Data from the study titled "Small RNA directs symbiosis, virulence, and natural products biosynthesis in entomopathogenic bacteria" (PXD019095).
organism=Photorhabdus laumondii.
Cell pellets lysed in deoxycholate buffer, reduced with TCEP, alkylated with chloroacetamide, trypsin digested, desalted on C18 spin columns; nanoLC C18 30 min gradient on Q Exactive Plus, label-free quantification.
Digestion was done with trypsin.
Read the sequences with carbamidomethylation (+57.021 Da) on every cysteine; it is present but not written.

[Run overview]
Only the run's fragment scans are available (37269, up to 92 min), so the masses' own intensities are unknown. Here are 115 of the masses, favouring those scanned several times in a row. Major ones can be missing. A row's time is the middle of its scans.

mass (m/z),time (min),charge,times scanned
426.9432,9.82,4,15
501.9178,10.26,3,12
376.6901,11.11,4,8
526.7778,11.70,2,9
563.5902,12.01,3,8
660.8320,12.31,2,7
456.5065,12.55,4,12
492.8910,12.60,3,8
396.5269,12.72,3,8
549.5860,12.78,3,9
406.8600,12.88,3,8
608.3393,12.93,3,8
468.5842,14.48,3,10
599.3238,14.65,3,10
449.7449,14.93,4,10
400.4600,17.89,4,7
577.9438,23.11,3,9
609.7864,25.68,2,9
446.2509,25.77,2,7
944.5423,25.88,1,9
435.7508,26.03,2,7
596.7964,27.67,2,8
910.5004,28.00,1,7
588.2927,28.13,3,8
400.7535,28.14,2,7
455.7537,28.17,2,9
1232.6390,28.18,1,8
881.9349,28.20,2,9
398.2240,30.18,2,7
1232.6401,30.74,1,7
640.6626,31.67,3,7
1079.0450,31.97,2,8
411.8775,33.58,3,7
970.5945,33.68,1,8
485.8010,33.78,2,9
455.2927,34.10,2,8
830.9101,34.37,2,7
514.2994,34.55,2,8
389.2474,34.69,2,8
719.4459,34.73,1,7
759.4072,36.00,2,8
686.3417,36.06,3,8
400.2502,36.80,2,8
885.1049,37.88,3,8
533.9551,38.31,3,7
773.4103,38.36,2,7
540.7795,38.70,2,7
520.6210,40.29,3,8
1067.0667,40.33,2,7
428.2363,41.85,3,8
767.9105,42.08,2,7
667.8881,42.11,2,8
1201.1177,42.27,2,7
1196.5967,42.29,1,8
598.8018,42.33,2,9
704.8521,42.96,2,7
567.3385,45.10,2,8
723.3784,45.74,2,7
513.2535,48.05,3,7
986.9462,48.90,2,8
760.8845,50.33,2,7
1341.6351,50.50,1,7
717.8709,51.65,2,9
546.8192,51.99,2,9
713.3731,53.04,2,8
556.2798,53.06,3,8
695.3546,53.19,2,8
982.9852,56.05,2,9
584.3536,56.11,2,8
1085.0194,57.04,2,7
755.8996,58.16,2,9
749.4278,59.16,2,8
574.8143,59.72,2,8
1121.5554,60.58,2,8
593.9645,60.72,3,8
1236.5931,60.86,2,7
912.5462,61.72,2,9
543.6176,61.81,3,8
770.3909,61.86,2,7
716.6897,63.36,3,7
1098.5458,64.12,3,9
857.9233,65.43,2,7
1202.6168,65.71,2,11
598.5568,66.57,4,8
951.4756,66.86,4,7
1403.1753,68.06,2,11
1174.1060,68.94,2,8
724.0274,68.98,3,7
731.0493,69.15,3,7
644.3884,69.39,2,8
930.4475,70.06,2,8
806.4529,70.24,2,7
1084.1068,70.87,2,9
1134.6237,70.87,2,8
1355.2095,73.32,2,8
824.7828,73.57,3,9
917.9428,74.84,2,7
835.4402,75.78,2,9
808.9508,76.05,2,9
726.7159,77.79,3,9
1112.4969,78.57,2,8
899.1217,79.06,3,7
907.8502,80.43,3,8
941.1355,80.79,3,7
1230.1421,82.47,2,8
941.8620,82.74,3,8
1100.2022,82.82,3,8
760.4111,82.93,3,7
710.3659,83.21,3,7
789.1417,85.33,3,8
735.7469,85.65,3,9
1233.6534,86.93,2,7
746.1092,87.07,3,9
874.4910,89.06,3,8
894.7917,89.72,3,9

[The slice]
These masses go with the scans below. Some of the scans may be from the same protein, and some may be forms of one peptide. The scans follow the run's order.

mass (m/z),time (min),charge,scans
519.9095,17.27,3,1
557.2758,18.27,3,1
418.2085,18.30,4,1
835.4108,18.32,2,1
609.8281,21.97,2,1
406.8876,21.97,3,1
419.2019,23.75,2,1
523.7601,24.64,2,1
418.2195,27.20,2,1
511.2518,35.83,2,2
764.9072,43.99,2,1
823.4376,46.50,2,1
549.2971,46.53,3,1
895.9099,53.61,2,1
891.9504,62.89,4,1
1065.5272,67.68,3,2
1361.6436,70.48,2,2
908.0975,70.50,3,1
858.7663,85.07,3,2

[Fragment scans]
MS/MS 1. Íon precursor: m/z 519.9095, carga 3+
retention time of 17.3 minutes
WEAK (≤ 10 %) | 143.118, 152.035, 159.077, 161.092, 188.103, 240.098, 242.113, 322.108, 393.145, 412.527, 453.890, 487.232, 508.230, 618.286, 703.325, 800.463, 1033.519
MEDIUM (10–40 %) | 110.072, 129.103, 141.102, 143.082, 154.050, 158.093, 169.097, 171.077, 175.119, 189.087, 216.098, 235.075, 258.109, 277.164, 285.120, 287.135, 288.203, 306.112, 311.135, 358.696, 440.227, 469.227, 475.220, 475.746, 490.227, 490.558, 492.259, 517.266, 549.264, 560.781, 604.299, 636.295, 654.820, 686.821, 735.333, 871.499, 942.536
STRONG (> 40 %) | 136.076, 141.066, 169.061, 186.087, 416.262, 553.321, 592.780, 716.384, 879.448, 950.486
Candidate: ANTSSM(ox)AYYHQIR [secure]
Fragment ions: 110.072 imm H | 136.076 imm Y | 158.093 a2 | 161.092 internal TS-CO | 169.061 b2-NH3 | 171.077 internal TS-H2O | 175.119 y1 | 186.087 b2 | 188.103 internal NT-CO | 189.087 internal TS | 216.098 internal NT | 235.075 internal SM(ox) | 277.164 y4 2+ | 287.135 b3 | 288.203 y2 | 306.112 internal SM(ox)A | 322.108 internal SSM(ox) | 358.696 y5 2+ | 393.145 internal SSM(ox)A | 416.262 y3 | 440.227 y6 2+ | 475.746 y7 2+ | 517.266 y8-CH4SO 2+ | 549.264 y8 2+ | 553.321 y4 | 560.781 y9-CH4SO 2+ | 592.780 y9 2+ | 604.299 y10-CH4SO 2+ | 636.295 y10 2+ | 654.820 y11-CH4SO 2+ | 686.821 y11 2+ | 716.384 y5 | 735.333 y12-NH3 2+ | 879.448 y6 | 950.486 y7 | 1033.519 y8-CH4SO

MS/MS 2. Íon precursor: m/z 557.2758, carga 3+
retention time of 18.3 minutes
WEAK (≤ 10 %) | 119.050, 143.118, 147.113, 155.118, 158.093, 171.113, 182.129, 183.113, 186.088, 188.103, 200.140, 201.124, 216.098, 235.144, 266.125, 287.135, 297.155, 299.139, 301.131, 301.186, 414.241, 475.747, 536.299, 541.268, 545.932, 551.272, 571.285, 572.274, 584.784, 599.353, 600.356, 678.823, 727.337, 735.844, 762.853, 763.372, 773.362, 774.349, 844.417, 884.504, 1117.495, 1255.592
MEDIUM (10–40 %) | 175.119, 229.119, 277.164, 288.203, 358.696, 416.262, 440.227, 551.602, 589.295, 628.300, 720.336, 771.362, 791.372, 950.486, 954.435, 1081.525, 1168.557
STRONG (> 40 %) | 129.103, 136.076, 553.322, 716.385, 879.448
Against scan 1, this peptide measures about 112.10 Da heavier. Shared peaks include that scan's y4, y4 2+, y5, y5 2+, y6, y6 2+, y7 and y7 2+.
Candidate: KANTSSMAYYHQIR [secure]
Fragment ions: 136.076 imm Y | 158.093 y1-NH3 | 175.119 y1 | 182.129 b2-H2O | 183.113 b2-NH3 | 186.088 internal AN | 188.103 internal NT-CO | 200.140 b2 | 216.098 internal NT | 266.125 internal HQ | 277.164 y4 2+ | 287.135 internal ANT | 288.203 y2 | 297.155 b3-NH3 | 301.131 internal YH | 358.696 y5 2+ | 416.262 y3 | 440.227 y6 2+ | 475.747 y7 2+ | 536.299 y4-NH3 | 541.268 y8 2+ | 551.272 prec-H2O 3+ | 551.602 prec-NH3 3+ | 553.322 y4 | 571.285 b6-H2O | 584.784 y9 2+ | 589.295 b6 | 628.300 y10 2+ | 678.823 y11 2+ | 716.385 y5 | 720.336 b7 | 727.337 y12-NH3 2+ | 735.844 y12 2+ | 762.853 y13-NH3 2+ | 763.372 a8 | 771.362 y13 2+ | 773.362 b8-H2O | 774.349 b8-NH3 | 791.372 b8 | 879.448 y6 | 950.486 y7 | 954.435 b9 | 1081.525 y8 | 1117.495 b10 | 1168.557 y9 | 1255.592 y10

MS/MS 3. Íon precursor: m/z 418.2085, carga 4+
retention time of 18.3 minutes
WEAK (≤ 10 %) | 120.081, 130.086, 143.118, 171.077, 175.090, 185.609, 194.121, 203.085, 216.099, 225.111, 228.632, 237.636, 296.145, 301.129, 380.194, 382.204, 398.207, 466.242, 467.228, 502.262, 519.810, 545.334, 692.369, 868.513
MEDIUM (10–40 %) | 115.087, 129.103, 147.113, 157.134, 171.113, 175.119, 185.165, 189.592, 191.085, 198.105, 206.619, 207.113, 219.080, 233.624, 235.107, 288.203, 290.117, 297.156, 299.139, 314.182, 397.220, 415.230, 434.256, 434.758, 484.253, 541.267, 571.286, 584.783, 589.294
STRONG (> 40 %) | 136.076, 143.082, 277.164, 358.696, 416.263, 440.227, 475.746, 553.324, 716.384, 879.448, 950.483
Same neutral mass as scan 2, at another charge and at about the same time. The peaks in common include that scan's y5, y5 2+, y6, y6 2+, y7, y7 2+, y8 2+ and y9 2+.
Candidate: KANTSSMAYYHQIR [secure]
Fragment ions: 136.076 imm Y | 175.090 internal MA-CO | 175.119 y1 | 191.085 internal SM-CO | 203.085 internal MA | 207.113 internal AY-CO | 216.099 internal NT | 219.080 internal SM | 235.107 internal AY | 277.164 y4 2+ | 288.203 y2 | 290.117 internal SMA | 297.156 b3-NH3 | 301.129 internal YH | 314.182 b3 | 358.696 y5 2+ | 397.220 b4-H2O | 398.207 b4-NH3 | 415.230 b4 | 416.263 y3 | 440.227 y6 2+ | 467.228 y7-NH3 2+ | 475.746 y7 2+ | 484.253 b5-H2O | 502.262 b5 | 541.267 y8 2+ | 553.324 y4 | 571.286 b6-H2O | 584.783 y9 2+ | 589.294 b6 | 716.384 y5 | 879.448 y6 | 950.483 y7

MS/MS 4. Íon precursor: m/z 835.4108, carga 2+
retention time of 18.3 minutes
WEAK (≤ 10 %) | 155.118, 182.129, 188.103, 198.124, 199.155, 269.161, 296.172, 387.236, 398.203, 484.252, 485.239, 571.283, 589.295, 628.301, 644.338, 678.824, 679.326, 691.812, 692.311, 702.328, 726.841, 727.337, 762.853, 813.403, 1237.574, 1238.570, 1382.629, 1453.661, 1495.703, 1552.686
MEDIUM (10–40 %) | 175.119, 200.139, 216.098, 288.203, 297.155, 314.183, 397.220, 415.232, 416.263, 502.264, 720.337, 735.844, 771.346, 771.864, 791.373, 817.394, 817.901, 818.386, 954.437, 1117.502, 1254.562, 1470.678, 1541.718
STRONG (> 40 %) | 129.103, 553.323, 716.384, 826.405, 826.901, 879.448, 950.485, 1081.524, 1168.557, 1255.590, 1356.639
The same neutral mass as scan 2, in a different charge state and at about the same time. Shared peaks include scan 2's y6, y7, y8, y9, y10, y10 2+, y11 2+ and y12 2+.
Candidate: KANTSSMAYYHQIR [secure]
Fragment ions: 175.119 y1 | 182.129 b2-H2O | 188.103 internal NT-CO | 200.139 b2 | 216.098 internal NT | 288.203 y2 | 296.172 b3-H2O | 297.155 b3-NH3 | 314.183 b3 | 387.236 a4 | 397.220 b4-H2O | 398.203 b4-NH3 | 415.232 b4 | 416.263 y3 | 484.252 b5-H2O | 485.239 b5-NH3 | 502.264 b5 | 553.323 y4 | 571.283 b6-H2O | 589.295 b6 | 628.301 y10 2+ | 678.824 y11 2+ | 679.326 y11 2+ isotope | 691.812 b12 2+ | 692.311 b12 2+ isotope | 702.328 b7-H2O | 716.384 y5 | 720.337 b7 | 726.841 y12-H2O 2+ | 727.337 y12-NH3 2+ | 735.844 y12 2+ | 762.853 y13-NH3 2+ | 791.373 b8 | 826.405 prec-H2O 2+ | 826.901 prec-NH3 2+ | 879.448 y6 | 950.485 y7 | 954.437 b9 | 1081.524 y8 | 1117.502 b10 | 1168.557 y9 | 1238.570 y10-NH3 | 1254.562 b11 | 1255.590 y10 | 1356.639 y11 | 1382.629 b12 | 1453.661 y12-NH3 | 1470.678 y12 | 1495.703 b13 | 1541.718 y13

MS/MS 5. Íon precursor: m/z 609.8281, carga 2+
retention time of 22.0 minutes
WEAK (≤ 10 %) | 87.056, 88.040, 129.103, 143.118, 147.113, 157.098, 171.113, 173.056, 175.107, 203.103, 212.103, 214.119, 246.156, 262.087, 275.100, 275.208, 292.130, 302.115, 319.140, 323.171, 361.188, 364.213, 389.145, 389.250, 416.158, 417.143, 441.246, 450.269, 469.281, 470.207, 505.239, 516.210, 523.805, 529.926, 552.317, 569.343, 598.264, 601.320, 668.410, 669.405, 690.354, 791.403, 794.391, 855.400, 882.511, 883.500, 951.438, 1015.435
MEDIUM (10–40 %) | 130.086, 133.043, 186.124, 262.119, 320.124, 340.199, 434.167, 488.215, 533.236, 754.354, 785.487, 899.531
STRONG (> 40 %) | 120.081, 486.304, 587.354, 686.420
Candidate: DGFNVVTPNKK [secure]
Fragment ions: 87.056 imm N | 88.040 a1 | 120.081 imm F | 129.103 y1-H2O | 130.086 y1-NH3 | 147.113 y1 | 173.056 b2 | 186.124 internal NV-CO | 212.103 internal PN | 214.119 internal NV | 262.119 internal FN | 275.208 y2 | 292.130 a3 | 302.115 b3-H2O | 319.140 internal GFN | 320.124 b3 | 340.199 internal PNK | 361.188 internal FNV | 389.250 y3 | 416.158 b4-H2O | 417.143 b4-NH3 | 434.167 b4 | 441.246 internal TPNK | 450.269 y8 2+ | 469.281 y4-NH3 | 486.304 y4 | 505.239 a5 | 516.210 b5-NH3 | 523.805 y9 2+ | 533.236 b5 | 552.317 y10 2+ | 569.343 y5-H2O | 587.354 y5 | 601.320 prec-NH3 2+ | 668.410 y6-H2O | 669.405 y6-H2O isotope | 686.420 y6 | 785.487 y7 | 882.511 y8-NH3 | 883.500 y8-NH3 isotope | 899.531 y8
Likely interfering peptide: TTCTGVEM(ox)FR (2+), giving 203.103 b2 | 598.264 y4 | 754.354 y6 | 855.400 y7 | 1015.435 y8

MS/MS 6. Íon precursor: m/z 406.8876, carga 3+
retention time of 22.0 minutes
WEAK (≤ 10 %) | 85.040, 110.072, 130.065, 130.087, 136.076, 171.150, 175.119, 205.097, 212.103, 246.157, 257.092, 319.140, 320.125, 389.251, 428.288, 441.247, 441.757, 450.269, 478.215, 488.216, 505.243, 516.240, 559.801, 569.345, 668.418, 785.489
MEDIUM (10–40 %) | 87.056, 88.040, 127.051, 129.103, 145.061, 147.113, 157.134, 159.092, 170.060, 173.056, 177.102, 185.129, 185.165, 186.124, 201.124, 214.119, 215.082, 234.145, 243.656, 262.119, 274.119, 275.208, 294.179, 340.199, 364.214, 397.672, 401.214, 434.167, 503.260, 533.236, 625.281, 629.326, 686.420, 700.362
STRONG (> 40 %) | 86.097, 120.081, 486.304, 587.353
The same neutral mass as scan 5, in a different charge state and at about the same time. Shared peaks include scan 5's y1, y2, y3, y4, y5, y6, y7 and y8 2+.
Candidate: DGFNVVTPNKK [secure]
Fragment ions: 87.056 imm N | 88.040 a1 | 120.081 imm F | 129.103 y1-H2O | 130.087 y1-NH3 | 145.061 a2 | 147.113 y1 | 173.056 b2 | 177.102 internal GF-CO | 186.124 internal NV-CO | 201.124 internal VT | 205.097 internal GF | 212.103 internal PN | 214.119 internal NV | 243.656 y4 2+ | 262.119 internal FN | 275.208 y2 | 294.179 y5 2+ | 319.140 internal GFN | 320.125 b3 | 340.199 internal PNK | 389.251 y3 | 401.214 prec-NH3 3+ | 434.167 b4 | 441.247 internal TPNK | 441.757 y8-NH3 2+ | 450.269 y8 2+ | 486.304 y4 | 505.243 a5 | 533.236 b5 | 569.345 y5-H2O | 587.353 y5 | 686.420 y6 | 785.489 y7

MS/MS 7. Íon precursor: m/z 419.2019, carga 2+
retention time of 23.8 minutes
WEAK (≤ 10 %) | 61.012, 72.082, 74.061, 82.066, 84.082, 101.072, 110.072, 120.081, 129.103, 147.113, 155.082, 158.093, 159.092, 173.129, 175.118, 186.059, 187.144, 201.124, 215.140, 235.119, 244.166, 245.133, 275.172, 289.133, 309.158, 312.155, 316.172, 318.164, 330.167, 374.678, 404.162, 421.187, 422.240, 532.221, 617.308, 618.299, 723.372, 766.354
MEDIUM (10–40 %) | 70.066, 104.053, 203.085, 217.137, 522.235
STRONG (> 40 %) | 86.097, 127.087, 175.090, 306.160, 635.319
Candidate: AMLTDMR [secure]
Fragment ions: 74.061 imm T | 86.097 imm L/I | 104.053 imm M | 158.093 y1-NH3 | 175.090 a2 | 175.118 y1 | 187.144 internal LT-CO | 203.085 b2 | 215.140 internal LT | 217.137 internal ML-CO | 245.133 internal ML | 289.133 y2-NH3 | 306.160 y2 | 309.158 y5-H2O 2+ | 312.155 internal LTD-H2O | 316.172 b3 | 318.164 y5 2+ | 330.167 internal LTD | 374.678 y6-H2O 2+ | 404.162 y3-NH3 | 421.187 y3 | 522.235 y4 | 617.308 y5-H2O | 635.319 y5 | 766.354 y6

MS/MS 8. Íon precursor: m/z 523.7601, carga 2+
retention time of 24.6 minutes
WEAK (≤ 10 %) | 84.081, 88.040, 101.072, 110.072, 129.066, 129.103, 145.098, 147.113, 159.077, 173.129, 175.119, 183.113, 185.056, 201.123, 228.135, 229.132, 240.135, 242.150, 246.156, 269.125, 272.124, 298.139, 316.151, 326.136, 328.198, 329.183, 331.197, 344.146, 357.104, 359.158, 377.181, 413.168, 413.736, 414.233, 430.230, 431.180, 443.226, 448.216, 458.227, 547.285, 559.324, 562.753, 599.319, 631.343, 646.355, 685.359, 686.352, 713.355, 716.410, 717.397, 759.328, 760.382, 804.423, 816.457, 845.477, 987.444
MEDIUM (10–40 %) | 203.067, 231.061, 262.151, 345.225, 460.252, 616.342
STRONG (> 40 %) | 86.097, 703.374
Candidate: DDLSGVDVAR [secure]
Fragment ions: 86.097 imm L/I | 88.040 a1 | 173.129 internal LS-CO | 175.119 y1 | 183.113 internal LS-H2O | 201.123 internal LS | 203.067 a2 | 229.132 y2-NH3 | 231.061 b2 | 246.156 y2 | 272.124 internal GVD | 316.151 a3 | 326.136 b3-H2O | 328.198 y3-NH3 | 344.146 b3 | 345.225 y3 | 359.158 internal SGVD | 413.168 b4-H2O | 431.180 b4 | 443.226 y4-NH3 | 460.252 y4 | 559.324 y5 | 599.319 y6-NH3 | 616.342 y6 | 685.359 y7-H2O | 686.352 y7-NH3 | 703.374 y7 | 816.457 y8

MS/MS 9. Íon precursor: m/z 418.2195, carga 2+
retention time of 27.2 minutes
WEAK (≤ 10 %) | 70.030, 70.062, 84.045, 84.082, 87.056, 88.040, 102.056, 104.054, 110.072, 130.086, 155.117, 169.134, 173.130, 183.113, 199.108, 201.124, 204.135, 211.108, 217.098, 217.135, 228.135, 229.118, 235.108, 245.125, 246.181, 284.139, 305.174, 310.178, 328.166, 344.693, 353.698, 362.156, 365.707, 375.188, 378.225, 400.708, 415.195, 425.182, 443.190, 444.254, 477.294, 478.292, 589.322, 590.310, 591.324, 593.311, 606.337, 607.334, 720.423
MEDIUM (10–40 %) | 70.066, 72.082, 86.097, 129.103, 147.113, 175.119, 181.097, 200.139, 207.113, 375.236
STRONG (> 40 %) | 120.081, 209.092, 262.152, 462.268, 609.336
Candidate: EPFSLSR [secure]
Fragment ions: 70.066 imm P | 84.045 imm E-H2O | 86.097 imm L/I | 102.056 a1 | 120.081 imm F | 173.130 internal SL-CO | 175.119 y1 | 183.113 internal SL-H2O | 199.108 a2 | 201.124 internal SL | 207.113 internal FS-CO | 209.092 b2-H2O | 217.098 internal FS-H2O | 235.108 internal FS | 245.125 y2-NH3 | 262.152 y2 | 305.174 y5 2+ | 344.693 y6-H2O 2+ | 353.698 y6 2+ | 375.236 y3 | 443.190 b4-H2O | 444.254 y4-H2O | 462.268 y4 | 591.324 y5-H2O | 609.336 y5

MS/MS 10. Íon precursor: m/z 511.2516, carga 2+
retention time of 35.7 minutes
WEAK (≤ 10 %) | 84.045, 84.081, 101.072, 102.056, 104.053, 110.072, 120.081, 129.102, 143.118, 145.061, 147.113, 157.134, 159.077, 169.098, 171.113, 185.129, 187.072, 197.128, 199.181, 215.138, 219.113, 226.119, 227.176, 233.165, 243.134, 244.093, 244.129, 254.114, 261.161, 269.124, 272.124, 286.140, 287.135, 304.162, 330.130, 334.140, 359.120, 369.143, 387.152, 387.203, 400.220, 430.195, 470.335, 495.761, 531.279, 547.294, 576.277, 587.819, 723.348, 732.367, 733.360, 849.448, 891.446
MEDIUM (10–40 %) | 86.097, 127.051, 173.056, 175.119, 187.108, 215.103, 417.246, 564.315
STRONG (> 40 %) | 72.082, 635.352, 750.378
Candidate: GDVDAFLER [secure]
Fragment ions: 72.082 imm V | 84.045 imm E-H2O | 86.097 imm L/I | 102.056 imm E | 120.081 imm F | 145.061 a2 | 159.077 internal DA-CO | 173.056 b2 | 175.119 y1 | 187.072 internal DA | 187.108 internal DV-CO | 215.103 internal DV | 215.138 internal LE-CO | 219.113 internal AF | 233.165 internal FL-CO | 243.134 internal LE | 244.129 a3 | 254.114 b3-H2O | 261.161 internal FL | 272.124 b3 | 286.140 internal VDA | 287.135 y2-NH3 | 304.162 y2 | 330.130 internal DVD | 334.140 internal DAF | 369.143 b4-H2O | 387.152 b4 | 400.220 y3-NH3 | 417.246 y3 | 547.294 y4-NH3 | 564.315 y4 | 635.352 y5 | 732.367 y6-H2O | 733.360 y6-H2O isotope | 750.378 y6 | 849.448 y7

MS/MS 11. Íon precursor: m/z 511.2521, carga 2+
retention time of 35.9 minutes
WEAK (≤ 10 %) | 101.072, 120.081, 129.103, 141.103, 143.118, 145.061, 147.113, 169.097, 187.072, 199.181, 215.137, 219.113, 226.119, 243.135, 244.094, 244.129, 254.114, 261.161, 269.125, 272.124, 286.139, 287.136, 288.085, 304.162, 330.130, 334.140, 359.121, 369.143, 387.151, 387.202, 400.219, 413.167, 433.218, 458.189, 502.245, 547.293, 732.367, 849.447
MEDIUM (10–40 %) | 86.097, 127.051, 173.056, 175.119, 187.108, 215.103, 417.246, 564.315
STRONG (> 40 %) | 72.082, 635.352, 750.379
The same precursor as scan 10 and at about the same time. Recurring here: that scan's b4, y1, y2, y3, y4, y5, y6 and y7.
Candidate: GDVDAFLER [secure]
Fragment ions: 72.082 imm V | 86.097 imm L/I | 120.081 imm F | 145.061 a2 | 173.056 b2 | 175.119 y1 | 187.072 internal DA | 187.108 internal DV-CO | 215.103 internal DV | 215.137 internal LE-CO | 219.113 internal AF | 243.135 internal LE | 244.129 a3 | 254.114 b3-H2O | 261.161 internal FL | 272.124 b3 | 286.139 internal VDA | 287.136 y2-NH3 | 304.162 y2 | 330.130 internal DVD | 334.140 internal DAF | 369.143 b4-H2O | 387.151 b4 | 400.219 y3-NH3 | 417.246 y3 | 458.189 b5 | 502.245 prec-H2O 2+ | 547.293 y4-NH3 | 564.315 y4 | 635.352 y5 | 732.367 y6-H2O | 750.379 y6 | 849.447 y7

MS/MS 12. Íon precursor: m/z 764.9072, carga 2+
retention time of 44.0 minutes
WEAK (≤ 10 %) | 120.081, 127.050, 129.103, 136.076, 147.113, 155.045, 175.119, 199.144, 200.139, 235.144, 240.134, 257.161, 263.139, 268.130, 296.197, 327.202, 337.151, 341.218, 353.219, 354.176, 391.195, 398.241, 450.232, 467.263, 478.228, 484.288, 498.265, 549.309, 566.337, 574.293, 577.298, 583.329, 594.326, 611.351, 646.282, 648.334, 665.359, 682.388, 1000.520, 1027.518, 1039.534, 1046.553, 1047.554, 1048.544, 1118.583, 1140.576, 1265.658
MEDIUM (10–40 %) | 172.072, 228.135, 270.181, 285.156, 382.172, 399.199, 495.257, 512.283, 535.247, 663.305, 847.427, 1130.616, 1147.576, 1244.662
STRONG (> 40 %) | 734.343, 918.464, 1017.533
Candidate: GNINIVAIAQGSSER [secure]
Fragment ions: 155.045 b2-NH3 | 172.072 b2 | 175.119 y1 | 200.139 internal NI-CO | 228.135 internal NI | 257.161 a3 | 268.130 b3-NH3 | 285.156 b3 | 327.202 internal NIV | 341.218 internal INI | 382.172 b4-NH3 | 391.195 y3 | 398.241 internal NIVA | 399.199 b4 | 478.228 y4 | 484.288 a5 | 495.257 b5-NH3 | 512.283 b5 | 535.247 y5 | 594.326 b6-NH3 | 611.351 b6 | 646.282 y6-NH3 | 663.305 y6 | 665.359 b7-NH3 | 682.388 b7 | 734.343 y7 | 847.427 y8 | 918.464 y9 | 1017.533 y10 | 1130.616 y11 | 1244.662 y12

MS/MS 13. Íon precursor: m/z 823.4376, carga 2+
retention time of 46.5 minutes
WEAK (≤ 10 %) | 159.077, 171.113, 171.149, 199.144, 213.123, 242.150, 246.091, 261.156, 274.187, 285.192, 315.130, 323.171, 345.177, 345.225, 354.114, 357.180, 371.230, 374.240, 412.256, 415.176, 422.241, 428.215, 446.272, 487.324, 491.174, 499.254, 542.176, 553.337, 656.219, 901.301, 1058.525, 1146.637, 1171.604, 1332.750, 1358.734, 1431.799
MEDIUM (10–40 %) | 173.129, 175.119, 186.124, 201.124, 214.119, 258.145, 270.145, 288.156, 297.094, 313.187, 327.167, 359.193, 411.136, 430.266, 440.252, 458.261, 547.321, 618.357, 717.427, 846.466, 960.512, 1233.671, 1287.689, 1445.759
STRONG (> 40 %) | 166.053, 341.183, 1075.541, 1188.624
Candidate: SISAVIDNEVATTAVR [probable]
Fragment ions: 159.077 internal SA | 171.113 internal AV | 173.129 a2 | 175.119 y1 | 201.124 b2 | 258.145 internal SAV | 270.145 b3-H2O | 274.187 y2 | 288.156 b3 | 341.183 b4-H2O | 345.177 internal ATTA | 345.225 y3 | 359.193 b4 | 371.230 internal ISAV | 430.266 a5 | 440.252 b5-H2O | 446.272 y4 | 458.261 b5 | 547.321 y5 | 553.337 b6-H2O | 618.357 y6 | 717.427 y7 | 846.466 y8 | 960.512 y9 | 1075.541 y10 | 1171.604 y11-NH3 | 1188.624 y11 | 1287.689 y12 | 1358.734 y13 | 1445.759 y14
Likely interfering peptide: NVVVSAGTTSEILLNK (2+), giving 214.119 b2 | 261.156 y2 | 313.187 b3 | 374.240 y3 | 412.256 b4 | 487.324 y4 | 1146.637 y11 | 1233.671 y12 | 1332.750 y13 | 1431.799 y14

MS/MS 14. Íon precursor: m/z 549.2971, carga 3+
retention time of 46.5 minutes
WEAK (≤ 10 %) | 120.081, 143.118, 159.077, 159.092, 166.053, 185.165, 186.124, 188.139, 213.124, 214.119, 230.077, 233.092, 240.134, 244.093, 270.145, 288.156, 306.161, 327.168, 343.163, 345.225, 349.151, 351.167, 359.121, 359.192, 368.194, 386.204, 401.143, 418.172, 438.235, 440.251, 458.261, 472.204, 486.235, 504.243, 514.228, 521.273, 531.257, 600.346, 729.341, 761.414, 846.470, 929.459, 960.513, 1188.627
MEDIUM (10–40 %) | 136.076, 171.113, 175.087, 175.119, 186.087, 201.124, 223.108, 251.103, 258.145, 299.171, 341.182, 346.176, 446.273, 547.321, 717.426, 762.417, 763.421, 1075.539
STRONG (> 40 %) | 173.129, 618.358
The same neutral mass as scan 13, in a different charge state and at about the same time. The peaks in common include that scan's y4, y5, y6, y7, y8, y9, y10 and y11.
Candidate: SISAVIDNEVATTAVR [secure]
Fragment ions: 143.118 internal AV-CO | 159.077 internal SA | 171.113 internal AV | 173.129 a2 | 175.119 y1 | 201.124 b2 | 230.077 internal DN | 240.134 internal SAV-H2O | 244.093 internal NE | 258.145 internal SAV | 270.145 b3-H2O | 288.156 b3 | 341.182 b4-H2O | 343.163 internal IDN | 345.225 y3 | 359.121 internal DNE | 359.192 b4 | 440.251 b5-H2O | 446.273 y4 | 458.261 b5 | 472.204 internal IDNE | 547.321 y5 | 600.346 y6-H2O | 618.358 y6 | 717.426 y7 | 846.470 y8 | 929.459 b9 | 960.513 y9 | 1075.539 y10 | 1188.627 y11

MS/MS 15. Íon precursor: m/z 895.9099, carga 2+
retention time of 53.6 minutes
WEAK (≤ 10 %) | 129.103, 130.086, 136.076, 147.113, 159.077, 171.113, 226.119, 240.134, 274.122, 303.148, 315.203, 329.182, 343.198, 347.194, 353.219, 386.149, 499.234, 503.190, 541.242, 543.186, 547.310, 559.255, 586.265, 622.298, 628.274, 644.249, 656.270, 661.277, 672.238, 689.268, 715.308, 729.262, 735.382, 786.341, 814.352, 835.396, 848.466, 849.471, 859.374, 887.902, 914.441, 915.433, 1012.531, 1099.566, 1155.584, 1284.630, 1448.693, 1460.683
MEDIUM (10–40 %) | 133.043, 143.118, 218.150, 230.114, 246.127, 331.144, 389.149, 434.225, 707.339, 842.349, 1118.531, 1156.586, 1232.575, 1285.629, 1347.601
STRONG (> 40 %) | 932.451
Candidate: GICLDNWPQCLSEAK [probable]
Fragment ions: 129.103 y1-H2O | 130.086 y1-NH3 | 133.043 imm C(cam) | 143.118 a2 | 147.113 y1 | 171.113 b2 | 218.150 y2 | 226.119 internal PQ | 246.127 internal IC-CO | 274.122 internal IC | 303.148 a3 | 329.182 y3-H2O | 331.144 b3 | 347.194 y3 | 386.149 internal PQC | 389.149 internal CLD | 434.225 y4 | 499.234 internal PQCL | 503.190 internal CLDN | 541.242 b5-H2O | 547.310 y5 | 559.255 b5 | 586.265 internal PQCLS | 656.270 b6-NH3 | 707.339 y6 | 715.308 internal PQCLSE | 835.396 y7 | 842.349 b7-NH3 | 859.374 b7 | 914.441 y8-H2O | 915.433 y8-NH3 | 932.451 y8 | 1118.531 y9 | 1232.575 y10 | 1347.601 y11 | 1460.683 y12

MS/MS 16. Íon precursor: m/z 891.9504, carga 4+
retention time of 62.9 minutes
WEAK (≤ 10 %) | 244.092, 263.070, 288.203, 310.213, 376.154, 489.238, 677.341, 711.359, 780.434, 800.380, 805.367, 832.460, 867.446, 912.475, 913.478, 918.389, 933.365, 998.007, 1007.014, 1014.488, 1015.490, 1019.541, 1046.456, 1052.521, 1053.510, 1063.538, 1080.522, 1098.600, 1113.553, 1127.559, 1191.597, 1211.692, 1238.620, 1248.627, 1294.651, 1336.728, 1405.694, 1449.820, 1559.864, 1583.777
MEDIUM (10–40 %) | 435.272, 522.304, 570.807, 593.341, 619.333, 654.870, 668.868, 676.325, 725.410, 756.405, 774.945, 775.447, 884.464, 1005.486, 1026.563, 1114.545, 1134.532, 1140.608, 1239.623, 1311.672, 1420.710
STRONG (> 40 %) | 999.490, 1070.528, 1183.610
Candidate: LEKEYHLLNPVIVDCTSNQQIADQYASFLR [secure]
Fragment ions: 244.092 internal DQ | 288.203 y2 | 310.213 internal PVI | 435.272 y3 | 522.304 y4 | 570.807 b9 2+ | 593.341 y5 | 619.333 b10 2+ | 668.868 b11 2+ | 711.359 y12-H2O 2+ | 725.410 b12 2+ | 756.405 y6 | 774.945 b13 2+ | 775.447 b13 2+ isotope | 832.460 b14 2+ | 884.464 y7 | 912.475 b15 2+ | 913.478 b7 | 998.007 b17-NH3 2+ | 999.490 y8 | 1026.563 b8 | 1052.521 y9-H2O | 1053.510 y9-NH3 | 1063.538 b18 2+ | 1070.528 y9 | 1127.559 b19 2+ | 1140.608 b9 | 1183.610 y10 | 1191.597 b20 2+ | 1239.623 b21-NH3 2+ | 1294.651 y11-NH3 | 1311.672 y11 | 1336.728 b11 | 1449.820 b12

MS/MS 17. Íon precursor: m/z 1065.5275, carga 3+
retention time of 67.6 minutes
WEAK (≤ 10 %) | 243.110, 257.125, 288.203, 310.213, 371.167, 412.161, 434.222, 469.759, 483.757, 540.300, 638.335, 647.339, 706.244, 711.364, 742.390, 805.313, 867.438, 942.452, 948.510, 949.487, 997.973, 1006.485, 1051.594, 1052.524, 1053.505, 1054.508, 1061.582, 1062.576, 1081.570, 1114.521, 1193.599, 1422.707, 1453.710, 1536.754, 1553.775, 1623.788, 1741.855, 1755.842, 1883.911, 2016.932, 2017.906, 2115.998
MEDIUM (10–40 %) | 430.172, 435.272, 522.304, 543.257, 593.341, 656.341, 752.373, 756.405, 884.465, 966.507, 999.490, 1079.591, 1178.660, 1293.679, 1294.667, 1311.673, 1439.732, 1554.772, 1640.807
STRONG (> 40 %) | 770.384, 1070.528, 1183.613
Relative to scan 16, the neutral mass is about 370.21 Da lighter. Shared peaks include scan 16's y4, y5, y6, y7, y8, y9, y10 and y11. Shifted by that mass, divided by the ion's charge: scan 16's b7 to 543.257 (b4 here), b8 to 656.341 (b5 here), b9 to 770.384 (b6 here), b10 2+ to 434.222 (b7 2+ here), b11 to 966.507 (b8 here).
Candidate: EYHLLNPVIVDCTSNQQIADQYASFLR [secure]
Fragment ions: 243.110 internal NQ | 257.125 internal QQ | 288.203 y2 | 310.213 internal PVI | 371.167 internal NQQ | 412.161 b3-H2O | 430.172 b3 | 434.222 b7 2+ | 435.272 y3 | 483.757 b8 2+ | 522.304 y4 | 540.300 b9 2+ | 543.257 b4 | 593.341 y5 | 638.335 b5-H2O | 656.341 b5 | 711.364 y12-H2O 2+ | 742.390 a6 | 752.373 b6-H2O | 756.405 y6 | 770.384 b6 | 867.438 b7 | 884.465 y7 | 942.452 b16 2+ | 949.487 b8-NH3 | 966.507 b8 | 997.973 b17-NH3 2+ | 999.490 y8 | 1006.485 b17 2+ | 1051.594 a9 | 1052.524 y9-H2O | 1053.505 y9-NH3 | 1054.508 b18-NH3 2+ | 1061.582 b9-H2O | 1062.576 b9-H2O isotope | 1070.528 y9 | 1079.591 b9 | 1178.660 b10 | 1183.613 y10 | 1293.679 b11 | 1294.667 b11 isotope | 1311.673 y11 | 1422.707 y12-NH3 | 1439.732 y12 | 1453.710 b12 | 1536.754 b13-H2O | 1553.775 y13 | 1554.772 b13 | 1623.788 b14-H2O | 1640.807 y14 | 1741.855 y15 | 1755.842 b15 | 1883.911 b16 | 2115.998 y18

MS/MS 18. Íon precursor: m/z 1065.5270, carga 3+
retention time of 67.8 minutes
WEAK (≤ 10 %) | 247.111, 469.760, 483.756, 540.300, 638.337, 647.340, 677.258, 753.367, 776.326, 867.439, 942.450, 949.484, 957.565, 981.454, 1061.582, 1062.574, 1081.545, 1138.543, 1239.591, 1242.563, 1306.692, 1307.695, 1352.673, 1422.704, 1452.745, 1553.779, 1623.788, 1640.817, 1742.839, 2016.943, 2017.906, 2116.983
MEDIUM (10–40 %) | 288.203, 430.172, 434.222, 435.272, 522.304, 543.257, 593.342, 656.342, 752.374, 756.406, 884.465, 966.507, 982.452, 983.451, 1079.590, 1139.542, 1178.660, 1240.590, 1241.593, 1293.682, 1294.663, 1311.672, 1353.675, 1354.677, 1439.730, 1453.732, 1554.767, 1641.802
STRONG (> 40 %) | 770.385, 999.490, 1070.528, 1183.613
Same precursor as scan 17 and at about the same time. Recurring here: that scan's y7, y8, y9, y10, y11, y12, y13 and y14.
Candidate: EYHLLNPVIVDCTSNQQIADQYASFLR [secure]
Fragment ions: 288.203 y2 | 430.172 b3 | 434.222 b7 2+ | 435.272 y3 | 483.756 b8 2+ | 522.304 y4 | 540.300 b9 2+ | 543.257 b4 | 593.342 y5 | 638.337 b5-H2O | 647.340 b11 2+ | 656.342 b5 | 752.374 b6-H2O | 753.367 b6-H2O isotope | 756.406 y6 | 770.385 b6 | 867.439 b7 | 884.465 y7 | 942.450 b16 2+ | 949.484 b8-NH3 | 966.507 b8 | 999.490 y8 | 1061.582 b9-H2O | 1062.574 b9-H2O isotope | 1070.528 y9 | 1079.590 b9 | 1178.660 b10 | 1183.613 y10 | 1293.682 b11 | 1311.672 y11 | 1422.704 y12-NH3 | 1439.730 y12 | 1553.779 y13 | 1554.767 b13 | 1623.788 b14-H2O | 1640.817 y14 | 1641.802 b14

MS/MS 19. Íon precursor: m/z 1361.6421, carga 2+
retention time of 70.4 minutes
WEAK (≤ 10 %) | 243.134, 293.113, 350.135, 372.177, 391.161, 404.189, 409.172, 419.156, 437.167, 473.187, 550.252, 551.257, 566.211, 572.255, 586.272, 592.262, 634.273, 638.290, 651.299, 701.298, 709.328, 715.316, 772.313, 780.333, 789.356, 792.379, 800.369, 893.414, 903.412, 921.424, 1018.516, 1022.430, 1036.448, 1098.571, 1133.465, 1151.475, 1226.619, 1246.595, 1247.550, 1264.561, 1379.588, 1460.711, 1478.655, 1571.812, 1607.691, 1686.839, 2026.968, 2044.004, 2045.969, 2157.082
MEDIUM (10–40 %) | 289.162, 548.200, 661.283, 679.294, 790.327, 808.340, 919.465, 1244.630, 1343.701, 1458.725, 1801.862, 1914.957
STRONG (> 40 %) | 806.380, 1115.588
Candidate: ESGYELELDDIDVEPVLPASFDNR [secure]
Fragment ions: 243.134 internal EL | 289.162 y2 | 293.113 internal YE | 350.135 internal GYE | 372.177 internal ELE | 404.189 y3 | 409.172 a4 | 419.156 b4-H2O | 437.167 b4 | 473.187 internal ELDD | 548.200 b5-H2O | 551.257 y4 | 566.211 b5 | 638.290 y5 | 651.299 a6 | 661.283 b6-H2O | 679.294 b6 | 709.328 y6 | 780.333 a7 | 789.356 y7-NH3 | 790.327 b7-H2O | 806.380 y7 | 808.340 b7 | 903.412 b8-H2O | 919.465 y8 | 921.424 b8 | 1036.448 b9 | 1115.588 y10 | 1133.465 b10-H2O | 1151.475 b10 | 1226.619 y11-H2O | 1244.630 y11 | 1264.561 b11 | 1343.701 y12 | 1379.588 b12 | 1458.725 y13 | 1478.655 b13 | 1571.812 y14 | 1607.691 b14 | 1686.839 y15 | 1801.862 y16 | 1914.957 y17 | 2026.968 y18-NH3 | 2044.004 y18 | 2157.082 y19

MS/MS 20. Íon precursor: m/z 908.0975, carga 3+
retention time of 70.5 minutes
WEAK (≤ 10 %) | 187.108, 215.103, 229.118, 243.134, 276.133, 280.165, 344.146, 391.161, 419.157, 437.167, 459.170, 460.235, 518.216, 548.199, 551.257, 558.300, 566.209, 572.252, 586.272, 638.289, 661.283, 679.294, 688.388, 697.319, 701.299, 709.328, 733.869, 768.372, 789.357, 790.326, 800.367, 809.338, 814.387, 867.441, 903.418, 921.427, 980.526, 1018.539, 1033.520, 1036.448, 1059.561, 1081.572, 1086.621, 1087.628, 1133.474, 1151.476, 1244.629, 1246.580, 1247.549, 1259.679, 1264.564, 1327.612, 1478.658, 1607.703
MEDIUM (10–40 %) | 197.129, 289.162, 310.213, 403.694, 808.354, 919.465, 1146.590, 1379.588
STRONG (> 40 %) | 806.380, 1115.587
Same neutral mass as scan 19, at another charge and at about the same time. Recurring here: that scan's y2, y4, y5, y6, y7, y8, y10 and y11.
Candidate: ESGYELELDDIDVEPVLPASFDNR [secure]
Fragment ions: 187.108 internal DV-CO | 197.129 internal PV | 215.103 internal DV | 229.118 internal LD | 243.134 internal EL | 276.133 y4 2+ | 289.162 y2 | 310.213 internal PVL | 344.146 internal LDD | 403.694 y7 2+ | 419.157 b4-H2O | 437.167 b4 | 459.170 internal DDID | 460.235 y8 2+ | 548.199 b5-H2O | 551.257 y4 | 558.300 y10 2+ | 566.209 b5 | 638.289 y5 | 661.283 b6-H2O | 679.294 b6 | 709.328 y6 | 789.357 y7-NH3 | 790.326 b7-H2O | 806.380 y7 | 903.418 b8-H2O | 919.465 y8 | 921.427 b8 | 1018.539 y9 | 1036.448 b9 | 1115.587 y10 | 1133.474 b10-H2O | 1151.476 b10 | 1244.629 y11 | 1264.564 b11 | 1379.588 b12 | 1478.658 b13 | 1607.703 b14

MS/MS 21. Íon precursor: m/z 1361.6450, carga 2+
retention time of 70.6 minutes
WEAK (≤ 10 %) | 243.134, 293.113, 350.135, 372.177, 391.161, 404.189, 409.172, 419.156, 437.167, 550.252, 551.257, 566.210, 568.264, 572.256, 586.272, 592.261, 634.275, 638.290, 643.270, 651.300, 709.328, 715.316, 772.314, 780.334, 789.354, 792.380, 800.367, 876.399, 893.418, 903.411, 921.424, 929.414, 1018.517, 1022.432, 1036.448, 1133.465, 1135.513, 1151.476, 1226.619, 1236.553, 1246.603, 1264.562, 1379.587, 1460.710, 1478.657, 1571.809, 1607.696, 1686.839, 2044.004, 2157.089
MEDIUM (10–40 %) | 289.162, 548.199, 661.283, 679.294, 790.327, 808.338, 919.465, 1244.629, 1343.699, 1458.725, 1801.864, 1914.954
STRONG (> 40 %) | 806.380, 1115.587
Same neutral mass as scan 20, at another charge and at about the same time. Recurring here: that scan's y2, y4, y5, y6, y7, y8, y10 and y11.
Candidate: ESGYELELDDIDVEPVLPASFDNR [secure]
Fragment ions: 243.134 internal EL | 289.162 y2 | 293.113 internal YE | 350.135 internal GYE | 372.177 internal ELE | 404.189 y3 | 409.172 a4 | 419.156 b4-H2O | 437.167 b4 | 548.199 b5-H2O | 551.257 y4 | 566.210 b5 | 638.290 y5 | 651.300 a6 | 661.283 b6-H2O | 679.294 b6 | 709.328 y6 | 780.334 a7 | 789.354 y7-NH3 | 790.327 b7-H2O | 806.380 y7 | 808.338 b7 | 893.418 a8 | 903.411 b8-H2O | 919.465 y8 | 921.424 b8 | 1036.448 b9 | 1115.587 y10 | 1133.465 b10-H2O | 1151.476 b10 | 1226.619 y11-H2O | 1236.553 a11 | 1244.629 y11 | 1264.562 b11 | 1343.699 y12 | 1379.587 b12 | 1458.725 y13 | 1478.657 b13 | 1571.809 y14 | 1607.696 b14 | 1686.839 y15 | 1801.864 y16 | 1914.954 y17 | 2044.004 y18 | 2157.089 y19

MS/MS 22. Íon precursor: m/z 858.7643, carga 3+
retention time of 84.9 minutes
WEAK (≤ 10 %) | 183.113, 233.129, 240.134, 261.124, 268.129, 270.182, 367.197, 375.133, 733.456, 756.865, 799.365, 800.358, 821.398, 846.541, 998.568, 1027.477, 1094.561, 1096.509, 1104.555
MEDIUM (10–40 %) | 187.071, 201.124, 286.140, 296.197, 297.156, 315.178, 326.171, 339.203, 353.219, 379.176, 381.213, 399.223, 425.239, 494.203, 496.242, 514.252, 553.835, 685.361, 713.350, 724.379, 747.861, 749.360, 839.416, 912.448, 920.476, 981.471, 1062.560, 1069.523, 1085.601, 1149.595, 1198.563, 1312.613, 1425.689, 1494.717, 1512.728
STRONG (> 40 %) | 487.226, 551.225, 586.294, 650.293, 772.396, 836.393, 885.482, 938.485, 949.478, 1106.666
Candidate: EGVLDPLDVMENLSIISVVGDGM(ox)R [secure]
Fragment ions: 183.113 internal LS-H2O | 187.071 b2 | 201.124 internal LS | 268.129 b3-H2O | 270.182 internal GVL | 286.140 b3 | 315.178 y3-CH4SO | 326.171 internal LDP | 375.133 internal MEN | 379.176 y3 | 381.213 b4-H2O | 399.223 b4 | 425.239 internal VLDP | 487.226 y5-CH4SO | 494.203 y4 | 496.242 b5-H2O | 514.252 b5 | 551.225 y5 | 586.294 y6-CH4SO | 650.293 y6 | 685.361 y7-CH4SO | 749.360 y7 | 772.396 y8-CH4SO | 821.398 b8-H2O | 836.393 y8 | 839.416 b8 | 885.482 y9-CH4SO | 920.476 b9-H2O | 938.485 b9 | 949.478 y9 | 998.568 y10-CH4SO | 1062.560 y10 | 1069.523 b10 | 1085.601 y11-CH4SO | 1149.595 y11 | 1198.563 b11 | 1312.613 b12 | 1425.689 b13 | 1494.717 b14-H2O | 1512.728 b14

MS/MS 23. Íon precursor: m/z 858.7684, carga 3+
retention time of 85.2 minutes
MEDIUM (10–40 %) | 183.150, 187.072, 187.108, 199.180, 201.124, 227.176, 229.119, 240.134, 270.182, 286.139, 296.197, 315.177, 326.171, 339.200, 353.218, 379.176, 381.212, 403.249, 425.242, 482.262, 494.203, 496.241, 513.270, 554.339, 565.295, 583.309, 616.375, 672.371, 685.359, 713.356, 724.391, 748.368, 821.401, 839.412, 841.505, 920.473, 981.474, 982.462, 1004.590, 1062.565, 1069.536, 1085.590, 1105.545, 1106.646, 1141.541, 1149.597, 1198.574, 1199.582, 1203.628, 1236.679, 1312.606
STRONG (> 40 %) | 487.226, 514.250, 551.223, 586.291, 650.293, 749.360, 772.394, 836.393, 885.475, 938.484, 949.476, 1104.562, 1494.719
Same precursor as scan 22 and at about the same time. Recurring here: scan 22's y4, y5, y6, y7, y8, y9, y10 and y11.
Candidate: EGVLDPLDVMENLSIISVVGDGM(ox)R [secure]
Fragment ions: 187.072 b2 | 187.108 internal SV | 199.180 internal II-CO | 201.124 internal LS | 227.176 internal II | 229.119 internal LD | 270.182 internal GVL | 286.139 b3 | 315.177 y3-CH4SO | 326.171 internal LDP | 379.176 y3 | 381.212 b4-H2O | 425.242 internal VLDP | 487.226 y5-CH4SO | 494.203 y4 | 496.241 b5-H2O | 514.250 b5 | 551.223 y5 | 586.291 y6-CH4SO | 650.293 y6 | 685.359 y7-CH4SO | 724.391 b7 | 749.360 y7 | 772.394 y8-CH4SO | 821.401 b8-H2O | 836.393 y8 | 839.412 b8 | 885.475 y9-CH4SO | 920.473 b9-H2O | 938.484 b9 | 949.476 y9 | 1062.565 y10 | 1085.590 y11-CH4SO | 1149.597 y11 | 1198.574 b11 | 1199.582 b11 isotope | 1312.606 b12 | 1494.719 b14-H2O

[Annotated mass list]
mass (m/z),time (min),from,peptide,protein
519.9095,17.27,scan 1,ANTSSM(ox)AYYHQIR,thrA
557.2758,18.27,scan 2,KANTSSMAYYHQIR,thrA
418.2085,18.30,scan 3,KANTSSMAYYHQIR,thrA
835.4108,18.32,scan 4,KANTSSMAYYHQIR,thrA
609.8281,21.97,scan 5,DGFNVVTPNKK,thrA
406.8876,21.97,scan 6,DGFNVVTPNKK,thrA
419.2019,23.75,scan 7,AMLTDMR,thrA
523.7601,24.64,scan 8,DDLSGVDVAR,thrA
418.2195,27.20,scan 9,EPFSLSR,thrA
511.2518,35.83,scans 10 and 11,GDVDAFLER,thrA
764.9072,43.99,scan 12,GNINIVAIAQGSSER,thrA
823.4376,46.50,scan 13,SISAVIDNEVATTAVR,thrA
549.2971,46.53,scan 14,SISAVIDNEVATTAVR,thrA
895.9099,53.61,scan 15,GICLDNWPQCLSEAK,thrA
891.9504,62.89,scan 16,LEKEYHLLNPVIVDCTSNQQIADQYASFLR,thrA
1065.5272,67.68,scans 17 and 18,EYHLLNPVIVDCTSNQQIADQYASFLR,thrA
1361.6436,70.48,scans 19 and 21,ESGYELELDDIDVEPVLPASFDNR,thrA
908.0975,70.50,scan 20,ESGYELELDDIDVEPVLPASFDNR,thrA
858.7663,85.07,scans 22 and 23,EGVLDPLDVMENLSIISVVGDGM(ox)R,thrA

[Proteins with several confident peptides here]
- Scans 1, 2, 3, 4, 5, 6, 7, 8, 9, 10, 11, 12, 13, 14, 15, 16, 17, 18, 19, 20, 21, 22 and 23: 14 peptides of Bifunctional aspartokinase/homoserine dehydrogenase (thrA, A0A6L9JP66). These scans cover residues 384-407, 423-453, 508-536, 540-593, 672-681 and 689-721 of its 819 residues.